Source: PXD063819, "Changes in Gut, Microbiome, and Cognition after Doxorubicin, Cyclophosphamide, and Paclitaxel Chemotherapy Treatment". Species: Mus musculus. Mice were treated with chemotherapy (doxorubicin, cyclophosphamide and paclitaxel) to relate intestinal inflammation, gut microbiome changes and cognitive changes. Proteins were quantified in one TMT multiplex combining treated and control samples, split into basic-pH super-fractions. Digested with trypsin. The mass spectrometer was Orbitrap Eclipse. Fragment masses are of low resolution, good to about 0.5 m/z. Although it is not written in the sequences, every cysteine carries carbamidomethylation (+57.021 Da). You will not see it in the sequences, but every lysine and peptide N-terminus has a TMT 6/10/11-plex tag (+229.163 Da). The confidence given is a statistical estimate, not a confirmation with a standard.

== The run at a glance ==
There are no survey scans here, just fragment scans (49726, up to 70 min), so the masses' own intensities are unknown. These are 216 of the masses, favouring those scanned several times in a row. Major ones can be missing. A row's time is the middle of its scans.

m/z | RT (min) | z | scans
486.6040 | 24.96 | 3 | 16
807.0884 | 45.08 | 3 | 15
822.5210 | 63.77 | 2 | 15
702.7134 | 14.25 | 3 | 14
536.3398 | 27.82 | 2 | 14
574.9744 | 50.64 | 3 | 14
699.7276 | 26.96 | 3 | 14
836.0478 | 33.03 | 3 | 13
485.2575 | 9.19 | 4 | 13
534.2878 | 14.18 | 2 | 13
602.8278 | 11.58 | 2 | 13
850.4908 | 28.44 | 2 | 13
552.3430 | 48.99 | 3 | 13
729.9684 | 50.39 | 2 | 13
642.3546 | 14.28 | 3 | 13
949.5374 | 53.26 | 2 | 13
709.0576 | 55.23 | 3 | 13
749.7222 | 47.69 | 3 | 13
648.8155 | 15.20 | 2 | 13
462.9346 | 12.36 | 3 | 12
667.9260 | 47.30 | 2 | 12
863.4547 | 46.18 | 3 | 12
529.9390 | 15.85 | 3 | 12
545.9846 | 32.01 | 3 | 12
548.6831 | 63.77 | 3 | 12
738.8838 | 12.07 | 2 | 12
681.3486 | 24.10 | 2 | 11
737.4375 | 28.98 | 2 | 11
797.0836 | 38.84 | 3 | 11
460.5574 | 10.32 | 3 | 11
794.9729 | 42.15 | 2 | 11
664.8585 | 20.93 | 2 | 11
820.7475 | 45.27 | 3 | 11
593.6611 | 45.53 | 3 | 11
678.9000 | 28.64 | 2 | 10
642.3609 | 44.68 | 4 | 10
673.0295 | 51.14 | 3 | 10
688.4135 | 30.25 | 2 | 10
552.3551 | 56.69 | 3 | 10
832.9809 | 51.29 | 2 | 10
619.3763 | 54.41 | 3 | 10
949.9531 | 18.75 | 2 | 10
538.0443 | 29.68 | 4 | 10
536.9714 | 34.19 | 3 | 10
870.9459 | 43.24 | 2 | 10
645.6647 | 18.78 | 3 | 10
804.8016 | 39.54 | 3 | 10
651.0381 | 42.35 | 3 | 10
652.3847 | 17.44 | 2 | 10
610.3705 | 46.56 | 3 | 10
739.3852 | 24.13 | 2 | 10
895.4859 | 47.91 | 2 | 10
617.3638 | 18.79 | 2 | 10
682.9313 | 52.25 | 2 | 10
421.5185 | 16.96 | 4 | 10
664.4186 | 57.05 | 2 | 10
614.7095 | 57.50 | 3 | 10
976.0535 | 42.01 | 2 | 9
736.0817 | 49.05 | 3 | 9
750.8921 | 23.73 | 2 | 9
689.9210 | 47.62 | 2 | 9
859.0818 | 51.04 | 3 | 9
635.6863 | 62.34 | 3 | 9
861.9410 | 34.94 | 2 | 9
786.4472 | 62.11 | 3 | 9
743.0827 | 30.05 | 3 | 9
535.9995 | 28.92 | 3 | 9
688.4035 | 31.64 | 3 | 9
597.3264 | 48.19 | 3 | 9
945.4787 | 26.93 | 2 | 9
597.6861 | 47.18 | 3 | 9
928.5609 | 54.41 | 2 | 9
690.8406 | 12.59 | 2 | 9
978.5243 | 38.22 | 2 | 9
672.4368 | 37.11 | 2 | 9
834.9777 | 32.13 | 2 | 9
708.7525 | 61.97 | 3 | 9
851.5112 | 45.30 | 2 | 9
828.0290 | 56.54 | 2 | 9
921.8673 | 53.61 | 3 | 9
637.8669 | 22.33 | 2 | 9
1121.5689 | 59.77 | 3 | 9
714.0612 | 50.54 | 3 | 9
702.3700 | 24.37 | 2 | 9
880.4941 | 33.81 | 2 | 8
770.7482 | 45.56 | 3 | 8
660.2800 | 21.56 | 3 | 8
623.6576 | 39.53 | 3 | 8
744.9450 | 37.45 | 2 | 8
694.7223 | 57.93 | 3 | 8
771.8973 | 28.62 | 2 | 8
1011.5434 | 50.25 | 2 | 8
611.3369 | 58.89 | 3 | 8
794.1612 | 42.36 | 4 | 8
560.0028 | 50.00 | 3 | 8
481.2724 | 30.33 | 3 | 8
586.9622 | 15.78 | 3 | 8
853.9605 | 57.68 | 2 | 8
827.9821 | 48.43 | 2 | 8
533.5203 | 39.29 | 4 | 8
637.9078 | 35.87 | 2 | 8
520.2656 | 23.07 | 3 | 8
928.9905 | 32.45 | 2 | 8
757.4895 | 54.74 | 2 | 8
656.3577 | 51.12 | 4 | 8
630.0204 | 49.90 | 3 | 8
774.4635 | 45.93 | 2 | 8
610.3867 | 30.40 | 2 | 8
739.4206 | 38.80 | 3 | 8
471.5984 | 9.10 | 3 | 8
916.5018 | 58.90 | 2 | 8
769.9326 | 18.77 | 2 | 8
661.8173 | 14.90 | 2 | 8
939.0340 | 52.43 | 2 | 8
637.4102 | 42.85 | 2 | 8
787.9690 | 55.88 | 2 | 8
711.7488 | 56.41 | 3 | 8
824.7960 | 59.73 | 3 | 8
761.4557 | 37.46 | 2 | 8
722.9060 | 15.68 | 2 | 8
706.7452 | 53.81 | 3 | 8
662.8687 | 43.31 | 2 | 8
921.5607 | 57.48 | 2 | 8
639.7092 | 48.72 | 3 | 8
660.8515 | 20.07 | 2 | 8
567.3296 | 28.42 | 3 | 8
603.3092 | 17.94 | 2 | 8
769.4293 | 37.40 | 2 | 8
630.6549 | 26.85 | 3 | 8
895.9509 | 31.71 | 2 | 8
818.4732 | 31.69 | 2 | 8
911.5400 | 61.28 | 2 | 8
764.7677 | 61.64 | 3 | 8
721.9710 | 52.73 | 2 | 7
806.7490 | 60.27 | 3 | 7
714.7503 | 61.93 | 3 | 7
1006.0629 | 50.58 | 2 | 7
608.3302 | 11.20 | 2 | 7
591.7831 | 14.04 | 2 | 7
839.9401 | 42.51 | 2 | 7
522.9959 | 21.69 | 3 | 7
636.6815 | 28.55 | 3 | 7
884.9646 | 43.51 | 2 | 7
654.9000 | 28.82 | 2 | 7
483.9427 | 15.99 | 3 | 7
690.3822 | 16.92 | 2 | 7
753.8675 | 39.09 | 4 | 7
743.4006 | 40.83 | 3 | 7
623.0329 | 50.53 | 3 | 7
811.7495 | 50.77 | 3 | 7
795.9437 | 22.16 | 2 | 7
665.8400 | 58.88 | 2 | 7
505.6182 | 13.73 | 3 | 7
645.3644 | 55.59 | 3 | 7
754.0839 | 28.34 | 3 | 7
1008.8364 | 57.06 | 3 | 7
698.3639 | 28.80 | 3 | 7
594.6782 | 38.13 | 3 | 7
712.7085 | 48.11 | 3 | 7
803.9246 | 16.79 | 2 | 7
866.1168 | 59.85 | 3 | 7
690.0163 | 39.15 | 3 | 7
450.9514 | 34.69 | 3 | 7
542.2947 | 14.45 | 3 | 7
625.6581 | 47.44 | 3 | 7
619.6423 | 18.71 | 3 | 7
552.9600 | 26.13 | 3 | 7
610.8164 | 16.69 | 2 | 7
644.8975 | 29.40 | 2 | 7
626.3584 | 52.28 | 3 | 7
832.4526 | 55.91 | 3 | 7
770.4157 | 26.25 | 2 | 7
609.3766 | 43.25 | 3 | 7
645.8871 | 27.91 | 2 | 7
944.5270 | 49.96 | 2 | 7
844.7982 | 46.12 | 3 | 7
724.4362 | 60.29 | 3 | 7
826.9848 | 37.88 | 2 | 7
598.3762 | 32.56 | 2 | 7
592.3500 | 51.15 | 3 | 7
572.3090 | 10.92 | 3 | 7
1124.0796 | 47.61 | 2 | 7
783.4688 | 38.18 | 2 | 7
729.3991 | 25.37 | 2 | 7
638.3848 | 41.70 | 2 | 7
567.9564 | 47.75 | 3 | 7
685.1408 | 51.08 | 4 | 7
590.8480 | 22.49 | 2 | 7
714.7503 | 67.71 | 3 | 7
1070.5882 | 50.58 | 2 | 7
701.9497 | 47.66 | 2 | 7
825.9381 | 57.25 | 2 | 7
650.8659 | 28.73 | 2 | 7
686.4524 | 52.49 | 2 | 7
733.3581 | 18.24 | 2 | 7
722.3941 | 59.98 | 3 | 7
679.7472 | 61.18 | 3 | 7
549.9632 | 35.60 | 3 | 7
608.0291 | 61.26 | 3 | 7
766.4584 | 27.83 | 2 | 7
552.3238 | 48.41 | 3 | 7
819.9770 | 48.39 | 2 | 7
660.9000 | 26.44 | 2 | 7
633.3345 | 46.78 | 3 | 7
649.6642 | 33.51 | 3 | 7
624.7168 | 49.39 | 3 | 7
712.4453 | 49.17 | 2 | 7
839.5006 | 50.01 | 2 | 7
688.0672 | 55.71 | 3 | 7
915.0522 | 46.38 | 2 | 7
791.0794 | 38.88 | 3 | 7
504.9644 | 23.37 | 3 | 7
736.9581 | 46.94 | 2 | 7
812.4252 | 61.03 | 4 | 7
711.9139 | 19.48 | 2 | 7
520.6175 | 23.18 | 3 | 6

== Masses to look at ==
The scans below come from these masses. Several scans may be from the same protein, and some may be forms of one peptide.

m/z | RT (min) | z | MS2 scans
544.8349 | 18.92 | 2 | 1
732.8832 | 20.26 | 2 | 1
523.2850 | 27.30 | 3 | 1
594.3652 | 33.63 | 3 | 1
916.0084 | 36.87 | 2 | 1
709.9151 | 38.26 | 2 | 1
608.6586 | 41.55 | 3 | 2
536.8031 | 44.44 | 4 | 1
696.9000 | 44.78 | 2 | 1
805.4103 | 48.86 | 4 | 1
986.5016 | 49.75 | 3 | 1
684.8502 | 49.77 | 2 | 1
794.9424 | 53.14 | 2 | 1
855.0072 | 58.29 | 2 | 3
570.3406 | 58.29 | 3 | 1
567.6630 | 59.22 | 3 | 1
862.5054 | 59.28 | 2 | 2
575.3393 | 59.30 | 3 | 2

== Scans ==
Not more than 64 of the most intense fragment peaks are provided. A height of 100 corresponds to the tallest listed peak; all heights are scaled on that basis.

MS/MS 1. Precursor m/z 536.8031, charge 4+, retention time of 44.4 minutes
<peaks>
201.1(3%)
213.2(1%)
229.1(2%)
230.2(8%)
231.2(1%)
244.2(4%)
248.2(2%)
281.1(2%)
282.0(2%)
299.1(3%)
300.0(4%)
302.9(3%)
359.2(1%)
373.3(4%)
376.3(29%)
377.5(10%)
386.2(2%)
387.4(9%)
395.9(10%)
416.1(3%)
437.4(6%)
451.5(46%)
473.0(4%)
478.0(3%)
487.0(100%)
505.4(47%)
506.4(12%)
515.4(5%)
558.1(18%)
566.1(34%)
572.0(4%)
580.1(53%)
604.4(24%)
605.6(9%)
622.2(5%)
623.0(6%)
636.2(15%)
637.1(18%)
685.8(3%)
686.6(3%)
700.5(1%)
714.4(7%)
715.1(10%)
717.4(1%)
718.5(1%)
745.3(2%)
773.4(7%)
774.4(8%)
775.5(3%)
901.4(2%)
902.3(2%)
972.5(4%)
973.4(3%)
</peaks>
Peak identities: y1 +K = 376.3, y2 +E = 505.4, y3 +V = 604.4, y3 2+ = 302.9, y5 +GI = 774.4, y6 2+ +V = 437.4, y10 2+ = 686.6, y13 3+ +EGH = 566.1, b5 = 773.4, b5 2+ = 387.4, b6 +Q = 901.4, b6 2+ = 451.5, b7 +A = 972.5, b7 2+ = 487.0, b8 2+ +W = 580.1, b10 2+ +IV = 685.8, b11 2+ +G = 714.4, b4 or b9 2+ = 636.2, y2 isotope = 506.4, y3 isotope = 605.6, y5 isotope = 775.5
Best match: YGEGHQAWIVGIVEK 99%

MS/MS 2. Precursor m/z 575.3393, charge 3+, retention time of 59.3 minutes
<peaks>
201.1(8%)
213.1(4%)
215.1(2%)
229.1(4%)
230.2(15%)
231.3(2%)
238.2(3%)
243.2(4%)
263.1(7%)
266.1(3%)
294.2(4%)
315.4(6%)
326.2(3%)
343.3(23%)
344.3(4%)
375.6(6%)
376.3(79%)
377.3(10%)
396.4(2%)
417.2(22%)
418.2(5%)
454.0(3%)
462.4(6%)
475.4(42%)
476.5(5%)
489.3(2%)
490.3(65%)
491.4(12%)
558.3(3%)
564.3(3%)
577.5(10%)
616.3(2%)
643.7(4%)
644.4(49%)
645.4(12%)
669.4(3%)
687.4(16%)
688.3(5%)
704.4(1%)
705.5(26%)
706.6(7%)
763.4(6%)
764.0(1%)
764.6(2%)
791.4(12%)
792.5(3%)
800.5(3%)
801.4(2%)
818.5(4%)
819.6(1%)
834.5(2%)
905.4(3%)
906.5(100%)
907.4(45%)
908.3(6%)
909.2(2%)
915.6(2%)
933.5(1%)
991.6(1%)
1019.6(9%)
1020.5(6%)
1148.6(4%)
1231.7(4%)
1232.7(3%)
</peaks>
Peak identities: y1 +K = 376.3, y2 +V = 475.4, y2 2+ = 238.2, y4 +ET = 705.5, y5 +L = 818.5, y6 +D = 933.5, b1 +L = 343.3, b2 +F = 490.3, b4 +PG = 644.4, b5 +F = 791.4, b6 +D = 906.5, b6 2+ = 454.0, b7 +L = 1019.6, b8 +E = 1148.6, y3-H2O = 558.3, y4-H2O = 687.4, y5-H2O = 800.5, b9-H2O = 1231.7, a1 = 315.4, a2 = 462.4, y1 isotope = 377.3, y2 isotope = 476.5, b2 isotope = 491.4, b4 isotope = 645.4, y4-H2O isotope = 688.3, y4 isotope = 706.6, b5 isotope = 792.5, y5-H2O isotope = 801.4, y5 isotope = 819.6, b6 isotope = 907.4, b7 isotope = 1020.5, b9-H2O isotope = 1232.7
Best match: LFPGFDLETVK 99%

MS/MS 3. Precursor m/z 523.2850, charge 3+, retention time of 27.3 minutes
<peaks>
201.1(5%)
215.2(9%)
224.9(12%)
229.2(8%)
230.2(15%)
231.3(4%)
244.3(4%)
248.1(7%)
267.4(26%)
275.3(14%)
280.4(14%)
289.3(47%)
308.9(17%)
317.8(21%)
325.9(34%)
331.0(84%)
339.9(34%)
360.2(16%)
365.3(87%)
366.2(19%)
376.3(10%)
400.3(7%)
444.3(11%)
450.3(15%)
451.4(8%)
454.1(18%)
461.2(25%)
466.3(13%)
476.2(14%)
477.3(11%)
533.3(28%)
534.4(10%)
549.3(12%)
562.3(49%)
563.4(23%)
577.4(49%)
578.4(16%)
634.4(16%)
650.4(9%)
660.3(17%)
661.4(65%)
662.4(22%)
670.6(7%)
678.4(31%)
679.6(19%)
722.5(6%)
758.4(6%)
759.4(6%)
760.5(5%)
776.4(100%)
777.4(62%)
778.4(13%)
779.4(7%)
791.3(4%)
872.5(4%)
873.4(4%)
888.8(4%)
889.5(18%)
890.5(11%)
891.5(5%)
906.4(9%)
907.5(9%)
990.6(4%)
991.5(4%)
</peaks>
Peak identities: y6 = 776.4, y9 3+ +TTN = 365.3, b2 +VF = 476.2, b3 +T = 577.4, b3 2+ = 289.3, b4 +T = 678.4, b4 2+ = 339.9, b6 +NN = 906.4, b6 2+ = 454.1, b4-H2O = 660.3, a3 = 549.3, a4 = 650.4, b3 isotope = 578.4, y6 isotope = 777.4
Best match: VFTTNNGRHHR 99%

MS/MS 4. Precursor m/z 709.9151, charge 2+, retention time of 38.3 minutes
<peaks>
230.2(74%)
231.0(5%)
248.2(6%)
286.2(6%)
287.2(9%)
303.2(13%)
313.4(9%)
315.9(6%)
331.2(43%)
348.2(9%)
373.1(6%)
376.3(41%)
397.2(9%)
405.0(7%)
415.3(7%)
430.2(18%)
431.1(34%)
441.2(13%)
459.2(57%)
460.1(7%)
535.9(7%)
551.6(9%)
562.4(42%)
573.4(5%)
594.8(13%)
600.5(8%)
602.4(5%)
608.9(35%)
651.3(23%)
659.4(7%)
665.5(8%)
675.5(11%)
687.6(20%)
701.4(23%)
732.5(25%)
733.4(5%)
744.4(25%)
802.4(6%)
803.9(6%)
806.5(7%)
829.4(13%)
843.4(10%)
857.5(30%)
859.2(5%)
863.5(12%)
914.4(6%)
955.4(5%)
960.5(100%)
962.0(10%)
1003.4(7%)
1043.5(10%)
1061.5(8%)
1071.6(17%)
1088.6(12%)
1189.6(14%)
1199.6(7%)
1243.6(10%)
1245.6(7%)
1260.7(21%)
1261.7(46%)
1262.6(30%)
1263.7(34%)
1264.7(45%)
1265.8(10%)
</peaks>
Peak identities: y1 +K = 376.3, y2 +W = 562.4, y3 +L = 675.5, y4 +G = 732.5, y5 +M = 863.5, y6 +P = 960.5, y7 +Q = 1088.6, b1 +T = 331.2, b2 +Q = 459.2, b5 +PMG = 744.4, b6 +L = 857.5, b7 +W = 1043.5, y7-NH3 = 1071.6, b2-H2O = 441.2, a1 = 303.2, a4 = 659.4, a6 = 829.4, b2 isotope = 460.1, y4 isotope = 733.4
Best match: TQPMGLWK 99%

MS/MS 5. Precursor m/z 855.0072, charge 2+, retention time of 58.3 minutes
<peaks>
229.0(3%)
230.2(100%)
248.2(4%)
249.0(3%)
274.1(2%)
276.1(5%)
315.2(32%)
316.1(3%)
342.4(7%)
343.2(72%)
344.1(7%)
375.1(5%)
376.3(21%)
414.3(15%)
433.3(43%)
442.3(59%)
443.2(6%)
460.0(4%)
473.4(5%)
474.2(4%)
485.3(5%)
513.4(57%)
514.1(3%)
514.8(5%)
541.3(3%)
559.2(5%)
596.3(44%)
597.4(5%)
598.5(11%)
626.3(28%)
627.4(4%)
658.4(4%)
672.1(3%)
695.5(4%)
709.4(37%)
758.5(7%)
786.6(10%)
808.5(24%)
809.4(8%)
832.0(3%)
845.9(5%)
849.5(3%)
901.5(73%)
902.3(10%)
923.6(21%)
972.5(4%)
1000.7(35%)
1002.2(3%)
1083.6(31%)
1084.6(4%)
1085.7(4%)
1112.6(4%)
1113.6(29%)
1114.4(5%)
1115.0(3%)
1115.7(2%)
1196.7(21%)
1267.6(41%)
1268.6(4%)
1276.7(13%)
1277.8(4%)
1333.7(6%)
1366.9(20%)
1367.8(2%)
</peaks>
Peak identities: y1 +K = 376.3, y2 +G = 433.3, y3 +Y = 596.3, y4 +L = 709.4, y5 +V = 808.5, y6 +D = 923.6, y7 +C = 1083.6, y8 +L = 1196.7, y9 +A = 1267.6, y10 +V = 1366.9, b1 +L = 343.2, b2 +V = 442.3, b3 +A = 513.4, b4 +L = 626.3, b5 +C = 786.6, b6 +D = 901.5, b7 +V = 1000.7, b8 +L = 1113.6, b9 +Y = 1276.7, b10 +G = 1333.7, a1 = 315.2, a2 = 414.3, a3 = 485.3, a4 = 598.5, a5 = 758.5, a7 = 972.5, b2 isotope = 443.2, y3 isotope = 597.4, b4 isotope = 627.4, y5 isotope = 809.4, b6 isotope = 902.3, y7 isotope = 1084.6, y9 isotope = 1268.6, b9 isotope = 1277.8, y10 isotope = 1367.8
Best match: LVALCDVLYGK 99%

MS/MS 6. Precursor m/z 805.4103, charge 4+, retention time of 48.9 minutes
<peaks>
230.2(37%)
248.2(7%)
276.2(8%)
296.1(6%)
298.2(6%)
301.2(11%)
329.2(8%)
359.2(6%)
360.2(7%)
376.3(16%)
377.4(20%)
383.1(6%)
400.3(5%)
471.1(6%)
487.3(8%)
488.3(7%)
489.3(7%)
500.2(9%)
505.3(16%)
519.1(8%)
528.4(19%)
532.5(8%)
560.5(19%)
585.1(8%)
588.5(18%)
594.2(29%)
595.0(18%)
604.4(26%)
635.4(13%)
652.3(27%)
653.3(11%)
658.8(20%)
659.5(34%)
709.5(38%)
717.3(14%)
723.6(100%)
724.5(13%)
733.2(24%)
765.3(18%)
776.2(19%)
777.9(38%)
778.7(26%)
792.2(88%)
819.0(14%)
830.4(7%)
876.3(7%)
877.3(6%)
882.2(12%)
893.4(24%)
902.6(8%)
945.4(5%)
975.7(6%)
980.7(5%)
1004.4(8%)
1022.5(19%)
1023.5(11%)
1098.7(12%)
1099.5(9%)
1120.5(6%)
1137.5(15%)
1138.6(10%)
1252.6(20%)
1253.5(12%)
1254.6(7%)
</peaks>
Peak identities: y2 +TR = 276.2, y4 +QT = 505.3, y5 +F = 652.3, y6 +L = 765.3, y6 2+ = 383.1, y7 +Q = 893.4, y8 +E = 1022.5, y9 +D = 1137.5, y10 +D = 1252.6, b1 +V = 329.2, b2 +C = 489.3, b3 +D = 604.4, b4 +L = 717.3, b5 +L = 830.4, b7 2+ +KE = 658.8, b8 2+ +E = 723.6, b9 2+ +H = 792.2, b14 3+ = 733.2, b15 3+ +E = 776.2, y3-NH3 = 360.2, y4-H2O = 487.3, y8-H2O = 1004.4, y9-NH3 = 1120.5, b11-H2O 2+ = 882.2, a1 = 301.2, y13 2+ or b16 3+ = 819.0, y5 isotope = 653.3, y8 isotope = 1023.5, y9 isotope = 1138.6, y10 isotope = 1253.5
Best match: VCDLLKEEHPTWDDEQLFQTTR 99%

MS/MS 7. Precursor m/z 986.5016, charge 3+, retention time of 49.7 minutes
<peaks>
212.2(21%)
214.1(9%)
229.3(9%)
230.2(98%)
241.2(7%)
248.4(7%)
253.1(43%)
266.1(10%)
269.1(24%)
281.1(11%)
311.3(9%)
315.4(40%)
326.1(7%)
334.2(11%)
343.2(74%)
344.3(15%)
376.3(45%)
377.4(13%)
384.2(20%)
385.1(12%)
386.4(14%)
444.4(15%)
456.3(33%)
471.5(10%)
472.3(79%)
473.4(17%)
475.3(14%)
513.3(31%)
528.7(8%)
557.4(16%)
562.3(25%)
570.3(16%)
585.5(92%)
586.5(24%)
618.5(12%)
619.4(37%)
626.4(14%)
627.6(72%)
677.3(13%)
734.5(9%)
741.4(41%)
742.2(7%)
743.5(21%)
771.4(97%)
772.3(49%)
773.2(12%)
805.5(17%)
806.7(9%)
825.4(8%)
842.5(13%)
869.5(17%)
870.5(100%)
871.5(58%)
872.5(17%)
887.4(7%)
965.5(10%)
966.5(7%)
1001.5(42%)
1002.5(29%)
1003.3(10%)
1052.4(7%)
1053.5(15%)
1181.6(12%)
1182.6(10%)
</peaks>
Peak identities: y1 +K = 376.3, y2 +V = 475.3, y3 +S = 562.3, y4 +G = 619.4, y6 +GE = 805.5, y7 +C = 965.5, y8 +S = 1052.4, y9 +E = 1181.6, b1 +I = 343.2, b2 +E = 472.3, b3 +I = 585.5, b4 +W = 771.4, b4 2+ = 386.4, b5 +V = 870.5, b6 +M = 1001.5, b7 2+ +H = 570.3, b8 2+ +D = 627.6, b9 2+ +V = 677.3, a1 = 315.4, a3 = 557.4, a4 = 743.5, a5 = 842.5, y1 isotope = 377.4, b2 isotope = 473.4, b3 isotope = 586.5, b4 isotope = 772.3, y6 isotope = 806.7, b5 isotope = 871.5, y7 isotope = 966.5, b6 isotope = 1002.5, y9 isotope = 1182.6
Best match: IEIWVMHDVGGPNVESCGEGSVK 99%

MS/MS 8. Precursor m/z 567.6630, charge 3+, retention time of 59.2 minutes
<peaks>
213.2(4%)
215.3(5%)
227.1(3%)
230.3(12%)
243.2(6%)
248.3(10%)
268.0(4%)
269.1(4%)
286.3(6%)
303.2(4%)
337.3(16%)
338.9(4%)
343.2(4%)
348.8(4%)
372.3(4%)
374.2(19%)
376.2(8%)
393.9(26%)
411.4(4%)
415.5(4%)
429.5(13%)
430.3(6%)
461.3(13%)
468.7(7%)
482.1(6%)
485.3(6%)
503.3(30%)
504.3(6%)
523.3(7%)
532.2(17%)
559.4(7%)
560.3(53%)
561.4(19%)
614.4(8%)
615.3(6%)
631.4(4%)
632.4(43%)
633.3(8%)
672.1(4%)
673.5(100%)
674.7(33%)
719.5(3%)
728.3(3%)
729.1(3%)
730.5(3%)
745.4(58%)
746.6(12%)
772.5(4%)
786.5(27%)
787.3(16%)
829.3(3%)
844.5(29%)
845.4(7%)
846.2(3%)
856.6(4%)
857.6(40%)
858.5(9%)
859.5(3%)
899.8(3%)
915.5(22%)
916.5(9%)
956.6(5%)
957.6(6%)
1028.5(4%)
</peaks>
Peak identities: y2 +QR = 303.2, y4 +EA = 503.3, y5 +E = 632.4, y6 +L = 745.4, y7 +V = 844.5, y8 +A = 915.5, b3 +SGS = 461.3, b4 +V = 560.3, b5 +L = 673.5, b5 2+ = 337.3, b6 +L = 786.5, b6 2+ = 393.9, b7 +A = 857.6, b7 2+ = 429.5, b8 +V = 956.6, y4-H2O = 485.3, y5-H2O = 614.4, y3 or b2 = 374.2, y4 isotope = 504.3, b4 isotope = 561.4, y5 isotope = 633.3, b5 isotope = 674.7, y6 isotope = 746.6, b6 isotope = 787.3, y7 isotope = 845.4, b7 isotope = 858.5, y8 isotope = 916.5
Best match: SGSVLLAVLEEAQR 99%

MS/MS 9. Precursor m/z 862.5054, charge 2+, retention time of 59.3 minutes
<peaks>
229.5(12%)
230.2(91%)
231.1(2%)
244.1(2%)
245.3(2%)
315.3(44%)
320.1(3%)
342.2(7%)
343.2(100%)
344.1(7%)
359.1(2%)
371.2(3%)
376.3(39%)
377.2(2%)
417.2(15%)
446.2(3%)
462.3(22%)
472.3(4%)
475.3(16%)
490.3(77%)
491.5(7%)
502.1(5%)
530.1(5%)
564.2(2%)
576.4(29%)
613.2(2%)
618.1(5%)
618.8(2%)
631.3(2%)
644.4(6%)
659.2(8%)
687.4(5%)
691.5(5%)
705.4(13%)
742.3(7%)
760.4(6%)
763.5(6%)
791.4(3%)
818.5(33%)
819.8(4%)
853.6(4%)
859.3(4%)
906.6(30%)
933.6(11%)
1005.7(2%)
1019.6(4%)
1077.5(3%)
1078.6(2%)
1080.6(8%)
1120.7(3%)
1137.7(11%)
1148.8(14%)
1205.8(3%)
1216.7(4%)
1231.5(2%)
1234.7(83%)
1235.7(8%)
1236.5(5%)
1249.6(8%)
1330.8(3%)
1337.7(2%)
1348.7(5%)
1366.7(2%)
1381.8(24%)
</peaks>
The same neutral mass as scan 2, in a different charge state and at about the same time. Recurring here: that scan's b6, b7, b8, y1, y2, y4, y5 and y6.
Peak identities: y1 +K = 376.3, y2 +V = 475.3, y3 +T = 576.4, y4 +E = 705.4, y5 +L = 818.5, y6 +D = 933.6, y7 +F = 1080.6, y8 +G = 1137.7, y9 +P = 1234.7, y9 2+ = 618.1, y10 +F = 1381.8, y10 2+ = 691.5, b1 +L = 343.2, b2 +F = 490.3, b4 +PG = 644.4, b5 +F = 791.4, b6 +D = 906.6, b7 +L = 1019.6, b8 +E = 1148.8, b9 +T = 1249.6, b10 +V = 1348.7, y1-NH3 = 359.1, y4-H2O = 687.4, y9-H2O = 1216.7, b2-H2O = 472.3, b9-H2O = 1231.5, b10-H2O = 1330.8, a1 = 315.3, a2 = 462.3, a5 = 763.5, p-H2O 2+ = 853.6, y1 isotope = 377.2, b2 isotope = 491.5, y9 isotope = 1235.7
Best match: LFPGFDLETVK 99%

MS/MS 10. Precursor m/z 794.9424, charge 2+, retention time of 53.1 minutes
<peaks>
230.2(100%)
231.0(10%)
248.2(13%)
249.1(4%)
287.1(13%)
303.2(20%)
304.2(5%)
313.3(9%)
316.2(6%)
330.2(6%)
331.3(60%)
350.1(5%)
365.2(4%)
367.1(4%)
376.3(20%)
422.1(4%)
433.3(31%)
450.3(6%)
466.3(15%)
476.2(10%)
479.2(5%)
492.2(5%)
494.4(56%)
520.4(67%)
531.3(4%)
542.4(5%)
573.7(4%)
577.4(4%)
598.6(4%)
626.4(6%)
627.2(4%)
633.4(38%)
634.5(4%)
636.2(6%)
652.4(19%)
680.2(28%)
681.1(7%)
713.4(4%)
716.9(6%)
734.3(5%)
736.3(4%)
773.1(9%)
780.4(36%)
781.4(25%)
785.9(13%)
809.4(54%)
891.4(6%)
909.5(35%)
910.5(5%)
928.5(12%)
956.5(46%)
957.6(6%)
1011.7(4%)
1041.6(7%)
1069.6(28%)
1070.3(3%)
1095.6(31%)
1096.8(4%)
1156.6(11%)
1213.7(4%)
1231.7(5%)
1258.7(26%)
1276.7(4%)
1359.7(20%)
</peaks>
Peak identities: y1 +K = 376.3, y2 +G = 433.3, y3 +S = 520.4, y4 +L = 633.4, y5 +F = 780.4, y6 +E = 909.5, y7 +W = 1095.6, y8 +Y = 1258.7, b1 +T = 331.3, b2 +Y = 494.4, b3 +W = 680.2, b4 +E = 809.4, b5 +F = 956.5, b6 +L = 1069.6, b7 +S = 1156.6, b8 +G = 1213.7, b2-H2O = 476.2, a1 = 303.2, a2 = 466.3, a3 = 652.4, a5 = 928.5, a6 = 1041.6, p-H2O 2+ = 785.9, y4 isotope = 634.5, b3 isotope = 681.1, y6 isotope = 910.5, b5 isotope = 957.6
Best match: TYWEFLSGK 99%

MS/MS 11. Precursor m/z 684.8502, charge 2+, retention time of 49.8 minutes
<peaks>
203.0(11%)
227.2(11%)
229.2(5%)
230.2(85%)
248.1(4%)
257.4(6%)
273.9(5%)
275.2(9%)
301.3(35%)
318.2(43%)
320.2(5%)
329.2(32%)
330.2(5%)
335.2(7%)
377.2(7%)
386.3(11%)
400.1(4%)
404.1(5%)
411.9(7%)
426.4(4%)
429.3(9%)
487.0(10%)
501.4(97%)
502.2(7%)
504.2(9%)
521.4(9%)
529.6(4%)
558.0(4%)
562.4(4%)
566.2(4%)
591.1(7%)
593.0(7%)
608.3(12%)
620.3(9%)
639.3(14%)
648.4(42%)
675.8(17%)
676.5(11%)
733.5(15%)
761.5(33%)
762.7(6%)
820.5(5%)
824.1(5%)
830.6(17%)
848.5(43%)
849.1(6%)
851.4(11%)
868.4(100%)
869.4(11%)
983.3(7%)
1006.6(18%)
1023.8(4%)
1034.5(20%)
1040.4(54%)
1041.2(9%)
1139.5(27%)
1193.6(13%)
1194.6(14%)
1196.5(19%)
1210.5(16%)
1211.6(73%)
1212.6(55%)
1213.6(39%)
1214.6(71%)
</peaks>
Peak identities: y2 +CR = 335.2, y4 +SW = 608.3, y6 +FL = 868.4, y8 +GD = 1040.4, b1 +V = 329.2, b2 +G = 386.3, b3 +D = 501.4, b4 +F = 648.4, b5 +L = 761.5, b6 +S = 848.5, b7 +W = 1034.5, b8 +C = 1194.6, y3-NH3 = 504.2, y6-NH3 = 851.4, a1 = 301.3, a5 = 733.5, a6 = 820.5, a7 = 1006.6, p-H2O 2+ = 675.8, b3 isotope = 502.2, b5 isotope = 762.7, y6 isotope = 869.4
Best match: VGDFLSWCR 99%

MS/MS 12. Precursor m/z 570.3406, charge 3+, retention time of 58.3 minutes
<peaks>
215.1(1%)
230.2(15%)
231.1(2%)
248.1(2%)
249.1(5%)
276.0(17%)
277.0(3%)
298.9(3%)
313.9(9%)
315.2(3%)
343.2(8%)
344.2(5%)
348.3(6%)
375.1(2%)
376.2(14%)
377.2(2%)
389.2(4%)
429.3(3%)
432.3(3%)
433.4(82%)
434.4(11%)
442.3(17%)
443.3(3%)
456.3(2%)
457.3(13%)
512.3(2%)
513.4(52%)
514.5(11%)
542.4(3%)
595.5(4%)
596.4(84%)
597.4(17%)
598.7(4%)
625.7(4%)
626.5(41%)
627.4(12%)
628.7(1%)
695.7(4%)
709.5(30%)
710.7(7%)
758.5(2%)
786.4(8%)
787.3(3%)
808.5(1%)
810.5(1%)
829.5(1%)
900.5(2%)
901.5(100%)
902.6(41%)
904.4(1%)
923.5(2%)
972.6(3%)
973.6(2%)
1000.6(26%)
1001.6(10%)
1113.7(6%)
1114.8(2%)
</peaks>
Same neutral mass as scan 5, in a different charge state and at about the same time. Recurring here: scan 5's b7, b8, y1, y2, y3, y4, y5 and y6.
Peak identities: y1 +K = 376.2, y2 +G = 433.4, y3 +Y = 596.4, y3 2+ = 298.9, y4 +L = 709.5, y5 +V = 808.5, y6 +D = 923.5, y7 2+ +C = 542.4, b1 +L = 343.2, b2 +V = 442.3, b3 +A = 513.4, b4 +L = 626.5, b4 2+ = 313.9, b5 +C = 786.4, b6 +D = 901.5, b7 +V = 1000.6, b8 +L = 1113.7, a1 = 315.2, y1 isotope = 377.2, y2 isotope = 434.4, b2 isotope = 443.3, b3 isotope = 514.5, y3 isotope = 597.4, b4 isotope = 627.4, b5 isotope = 787.3, b6 isotope = 902.6, b7 isotope = 1001.6, b8 isotope = 1114.8
Best match: LVALCDVLYGK 99%

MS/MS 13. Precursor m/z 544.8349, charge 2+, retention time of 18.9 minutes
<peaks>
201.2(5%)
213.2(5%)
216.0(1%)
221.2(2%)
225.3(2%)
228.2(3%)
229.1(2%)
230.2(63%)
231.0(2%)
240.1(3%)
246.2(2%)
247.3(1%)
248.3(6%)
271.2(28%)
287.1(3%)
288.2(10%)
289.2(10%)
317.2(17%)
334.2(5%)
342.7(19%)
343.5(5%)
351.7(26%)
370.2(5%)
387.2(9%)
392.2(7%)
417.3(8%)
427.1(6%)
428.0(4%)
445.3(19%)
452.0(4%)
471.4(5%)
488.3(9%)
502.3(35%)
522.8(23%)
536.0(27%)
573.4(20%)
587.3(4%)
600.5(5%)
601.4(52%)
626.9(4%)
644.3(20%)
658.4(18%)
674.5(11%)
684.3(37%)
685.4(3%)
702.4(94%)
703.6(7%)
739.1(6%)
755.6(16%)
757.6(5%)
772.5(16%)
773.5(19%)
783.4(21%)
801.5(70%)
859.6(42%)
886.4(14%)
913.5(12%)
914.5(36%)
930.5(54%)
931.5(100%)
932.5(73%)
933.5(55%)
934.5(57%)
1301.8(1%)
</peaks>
Peak identities: y2 +LR = 288.2, y3 +V = 387.2, y4 +T = 488.3, y5 +V = 587.3, y6 +G = 644.3, y7 +Q = 772.5, b1 +S = 317.2, b2 +Q = 445.3, b3 +G = 502.3, b4 +V = 601.4, b5 +T = 702.4, b6 +V = 801.5, b7 +L = 914.5, y2-NH3 = 271.2, y3-NH3 = 370.2, y4-NH3 = 471.4, b2-H2O = 427.1, b5-H2O = 684.3, b6-H2O = 783.4, a1 = 289.2, a2 = 417.3, a4 = 573.4, a6 = 773.5, p-H2O 2+ = 536.0
Best match: SQGVTVLR 99%

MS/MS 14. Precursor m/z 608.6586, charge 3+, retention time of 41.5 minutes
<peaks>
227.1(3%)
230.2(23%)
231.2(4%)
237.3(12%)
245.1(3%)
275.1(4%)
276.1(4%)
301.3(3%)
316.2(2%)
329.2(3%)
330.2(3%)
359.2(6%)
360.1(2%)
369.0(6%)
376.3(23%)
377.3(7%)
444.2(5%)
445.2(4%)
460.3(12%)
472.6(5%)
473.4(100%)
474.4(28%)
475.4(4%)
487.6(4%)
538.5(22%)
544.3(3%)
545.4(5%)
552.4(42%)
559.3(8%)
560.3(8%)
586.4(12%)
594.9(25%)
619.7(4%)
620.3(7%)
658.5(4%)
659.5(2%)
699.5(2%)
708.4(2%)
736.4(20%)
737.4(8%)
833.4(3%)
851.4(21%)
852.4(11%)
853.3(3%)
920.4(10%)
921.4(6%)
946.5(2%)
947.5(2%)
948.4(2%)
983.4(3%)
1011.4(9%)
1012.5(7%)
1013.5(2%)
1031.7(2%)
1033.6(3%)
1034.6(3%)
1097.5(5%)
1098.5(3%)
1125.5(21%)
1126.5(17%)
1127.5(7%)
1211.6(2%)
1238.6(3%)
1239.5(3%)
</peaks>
Peak identities: y1 +K = 376.3, y2 +P = 473.4, y2 2+ = 237.3, y3 +L = 586.4, y4 +L = 699.5, b1 +E = 359.2, b2 +T = 460.3, b4 +FE = 736.4, b5 +D = 851.4, b6 +C = 1011.4, b7 +N = 1125.5, b8 +L = 1238.6, b5-H2O = 833.4, a4 = 708.4, b1 isotope = 360.1, y1 isotope = 377.3, y2 isotope = 474.4, b4 isotope = 737.4, b5 isotope = 852.4, b7 isotope = 1126.5
Best match: ETFEDCNLLPK 99%

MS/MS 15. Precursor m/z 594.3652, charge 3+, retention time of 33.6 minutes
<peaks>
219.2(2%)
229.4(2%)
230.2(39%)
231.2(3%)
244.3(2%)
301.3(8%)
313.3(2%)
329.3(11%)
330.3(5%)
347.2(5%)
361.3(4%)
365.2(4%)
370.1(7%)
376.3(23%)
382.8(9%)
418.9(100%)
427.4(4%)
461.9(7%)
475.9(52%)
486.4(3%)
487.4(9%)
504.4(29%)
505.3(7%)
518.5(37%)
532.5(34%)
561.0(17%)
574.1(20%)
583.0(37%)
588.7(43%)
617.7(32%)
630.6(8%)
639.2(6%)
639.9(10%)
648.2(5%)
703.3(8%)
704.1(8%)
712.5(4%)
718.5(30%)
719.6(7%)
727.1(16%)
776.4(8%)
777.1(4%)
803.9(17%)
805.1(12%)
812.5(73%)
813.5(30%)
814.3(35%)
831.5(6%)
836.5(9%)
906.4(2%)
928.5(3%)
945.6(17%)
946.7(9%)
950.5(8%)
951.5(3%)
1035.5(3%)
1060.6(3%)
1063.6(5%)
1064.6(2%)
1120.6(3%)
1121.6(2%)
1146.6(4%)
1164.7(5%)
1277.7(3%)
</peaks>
Peak identities: y1 +K = 376.3, y2 +Q = 504.4, y4 +TL = 718.5, b5 = 1063.6, b5 2+ = 532.5, b6 +T = 1164.7, b6 2+ = 583.0, b7 +L = 1277.7, y2-H2O = 486.4, b6-H2O = 1146.6, b6-H2O 2+ = 574.1, b7-H2O 2+ = 630.6, b8 2+ or y8 2+ = 703.3, p-H2O 3+ = 588.7, y2 isotope = 505.3, y4 isotope = 719.6, b5 isotope = 1064.6
Best match: M(+15.99)EIKSTLQK 99%

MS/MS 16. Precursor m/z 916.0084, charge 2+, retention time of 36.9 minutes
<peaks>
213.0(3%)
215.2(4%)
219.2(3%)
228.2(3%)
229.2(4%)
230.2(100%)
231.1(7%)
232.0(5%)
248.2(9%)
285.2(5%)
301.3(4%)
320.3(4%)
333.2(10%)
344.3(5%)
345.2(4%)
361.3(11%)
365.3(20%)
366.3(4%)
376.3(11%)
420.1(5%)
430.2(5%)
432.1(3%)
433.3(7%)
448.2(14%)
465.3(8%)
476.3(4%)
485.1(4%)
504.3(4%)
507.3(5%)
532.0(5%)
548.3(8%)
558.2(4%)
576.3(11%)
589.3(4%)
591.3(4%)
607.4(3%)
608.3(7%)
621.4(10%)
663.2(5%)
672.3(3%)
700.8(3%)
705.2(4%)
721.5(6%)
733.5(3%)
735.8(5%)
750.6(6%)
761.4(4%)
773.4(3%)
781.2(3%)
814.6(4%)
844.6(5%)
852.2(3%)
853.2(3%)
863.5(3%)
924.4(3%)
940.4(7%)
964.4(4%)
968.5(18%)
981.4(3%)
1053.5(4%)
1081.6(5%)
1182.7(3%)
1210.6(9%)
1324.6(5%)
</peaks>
Peak identities: y1 +K = 376.3, y2 +M = 507.3, y3 +N = 621.4, b5 = 1081.6, b6 +E = 1210.6, a6 = 1182.7
Best match: LM(+15.99)M(+15.99)SKENMK 90%

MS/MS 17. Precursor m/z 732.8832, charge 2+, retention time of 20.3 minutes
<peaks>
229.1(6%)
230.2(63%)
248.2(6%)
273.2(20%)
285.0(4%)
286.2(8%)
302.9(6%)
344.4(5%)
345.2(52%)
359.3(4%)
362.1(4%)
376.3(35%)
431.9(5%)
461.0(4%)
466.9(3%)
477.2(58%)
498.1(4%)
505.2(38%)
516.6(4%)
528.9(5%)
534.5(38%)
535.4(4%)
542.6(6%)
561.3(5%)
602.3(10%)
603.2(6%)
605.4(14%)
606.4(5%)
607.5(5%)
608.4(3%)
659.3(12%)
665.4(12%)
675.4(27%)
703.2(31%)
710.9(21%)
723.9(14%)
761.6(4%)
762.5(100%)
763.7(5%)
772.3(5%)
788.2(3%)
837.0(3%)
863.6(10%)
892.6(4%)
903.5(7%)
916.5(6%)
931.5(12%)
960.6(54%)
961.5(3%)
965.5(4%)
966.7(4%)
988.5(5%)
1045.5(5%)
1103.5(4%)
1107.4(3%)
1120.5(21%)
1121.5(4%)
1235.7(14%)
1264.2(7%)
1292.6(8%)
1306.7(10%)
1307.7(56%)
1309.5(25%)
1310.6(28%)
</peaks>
Peak identities: y1 +K = 376.3, y3 +GT = 534.5, y4 +M = 665.4, y5 +P = 762.5, y6 +T = 863.6, y7 +P = 960.6, y8 +C = 1120.5, b1 +D = 345.2, b2 +C = 505.2, b3 +P = 602.3, b4 +T = 703.2, b6 +PM = 931.5, b7 +G = 988.5, y1-NH3 = 359.3, y8-NH3 = 1103.5, a4 = 675.4, a6 = 903.5, a2 or y2 = 477.2, p-H2O 2+ = 723.9, y3 isotope = 535.4, y7 isotope = 961.5, y8 isotope = 1121.5
Best match: DCPTPMGTK 99%

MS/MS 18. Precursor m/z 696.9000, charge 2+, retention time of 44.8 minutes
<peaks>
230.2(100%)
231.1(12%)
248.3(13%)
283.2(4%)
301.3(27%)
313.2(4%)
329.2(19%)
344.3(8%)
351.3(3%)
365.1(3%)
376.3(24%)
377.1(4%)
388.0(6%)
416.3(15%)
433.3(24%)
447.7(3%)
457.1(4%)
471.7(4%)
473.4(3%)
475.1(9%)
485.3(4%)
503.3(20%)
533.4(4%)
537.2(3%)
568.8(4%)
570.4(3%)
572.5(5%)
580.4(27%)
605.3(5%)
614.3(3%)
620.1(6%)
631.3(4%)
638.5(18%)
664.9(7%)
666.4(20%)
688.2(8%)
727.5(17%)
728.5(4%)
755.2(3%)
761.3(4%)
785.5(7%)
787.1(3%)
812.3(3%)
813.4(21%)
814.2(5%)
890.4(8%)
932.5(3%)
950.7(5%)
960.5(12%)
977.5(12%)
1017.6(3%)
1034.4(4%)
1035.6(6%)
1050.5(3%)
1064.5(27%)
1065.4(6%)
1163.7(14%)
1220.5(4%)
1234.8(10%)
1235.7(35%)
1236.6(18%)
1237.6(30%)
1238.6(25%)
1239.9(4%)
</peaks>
Peak identities: y1 +K = 376.3, y2 +G = 433.3, y3 +F = 580.4, y4 +F = 727.5, y5 +Y = 890.4, y6 +S = 977.5, y7 +S = 1064.5, b1 +V = 329.2, b2 +S = 416.3, b3 +S = 503.3, b4 +Y = 666.4, b5 +F = 813.4, b6 +F = 960.5, b7 +G = 1017.6, b3-H2O = 485.3, a1 = 301.3, a5 = 785.5, p-H2O 2+ = 688.2, y4 isotope = 728.5, y7 isotope = 1065.4
Best match: VSSYFFGK 99%

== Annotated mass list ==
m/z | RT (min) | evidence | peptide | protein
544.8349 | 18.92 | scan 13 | SQGVTVLR | Amacr
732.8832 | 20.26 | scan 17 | DCPTPMGTK | Ptgs1
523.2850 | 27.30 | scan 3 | VFTTNNGRHHR | Sap18
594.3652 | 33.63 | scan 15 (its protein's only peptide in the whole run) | M(+15.99)EIKSTLQK | Ttn (rests on one peptide)
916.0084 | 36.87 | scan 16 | LM(+15.99)M(+15.99)SKENMK | Ube2v1 (or a close relative)
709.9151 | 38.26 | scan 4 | TQPMGLWK | Amacr
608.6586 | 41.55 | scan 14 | ETFEDCNLLPK | Asns
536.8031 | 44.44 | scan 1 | YGEGHQAWIVGIVEK | Sephs2
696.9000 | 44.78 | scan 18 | VSSYFFGK | Abcg2 (or a close relative)
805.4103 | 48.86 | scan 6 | VCDLLKEEHPTWDDEQLFQTTR | Ptgs1
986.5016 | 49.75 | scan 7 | IEIWVMHDVGGPNVESCGEGSVK | Bst1
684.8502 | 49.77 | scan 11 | VGDFLSWCR | Bst1
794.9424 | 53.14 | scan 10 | TYWEFLSGK | Cblif
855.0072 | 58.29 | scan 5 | LVALCDVLYGK | Bst1
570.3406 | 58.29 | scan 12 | LVALCDVLYGK | Bst1
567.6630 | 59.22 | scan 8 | SGSVLLAVLEEAQR | Cblif
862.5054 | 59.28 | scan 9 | LFPGFDLETVK | Asns
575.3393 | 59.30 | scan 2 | LFPGFDLETVK | Asns

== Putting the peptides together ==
- Scans 2, 9 and 14: 2 peptides of Asparagine synthetase [glutamine-hydrolyzing] (Asns, Q61024). These scans cover residues 222-232 and 450-460 of its 561 residues.
- Scans 4 and 13: 2 peptides of Alpha-methylacyl-CoA racemase (Amacr, O09174). These scans cover residues 59-66 and 197-204 of its 381 residues.
- Scans 5, 7, 11 and 12: 3 peptides of ADP-ribosyl cyclase/cyclic ADP-ribose hydrolase 2 (Bst1, Q64277). These scans cover residues 119-138 and 215-237 of its 311 residues.
- Scans 6 and 17: 2 peptides of Prostaglandin G/H synthase 1 (Ptgs1, P22437). These scans cover residues 160-168 and 314-335 of its 602 residues.
- Scans 8 and 10: 2 peptides of Cobalamin binding intrinsic factor (Cblif, P52787). These scans cover residues 339-352 and 384-392 of its 417 residues.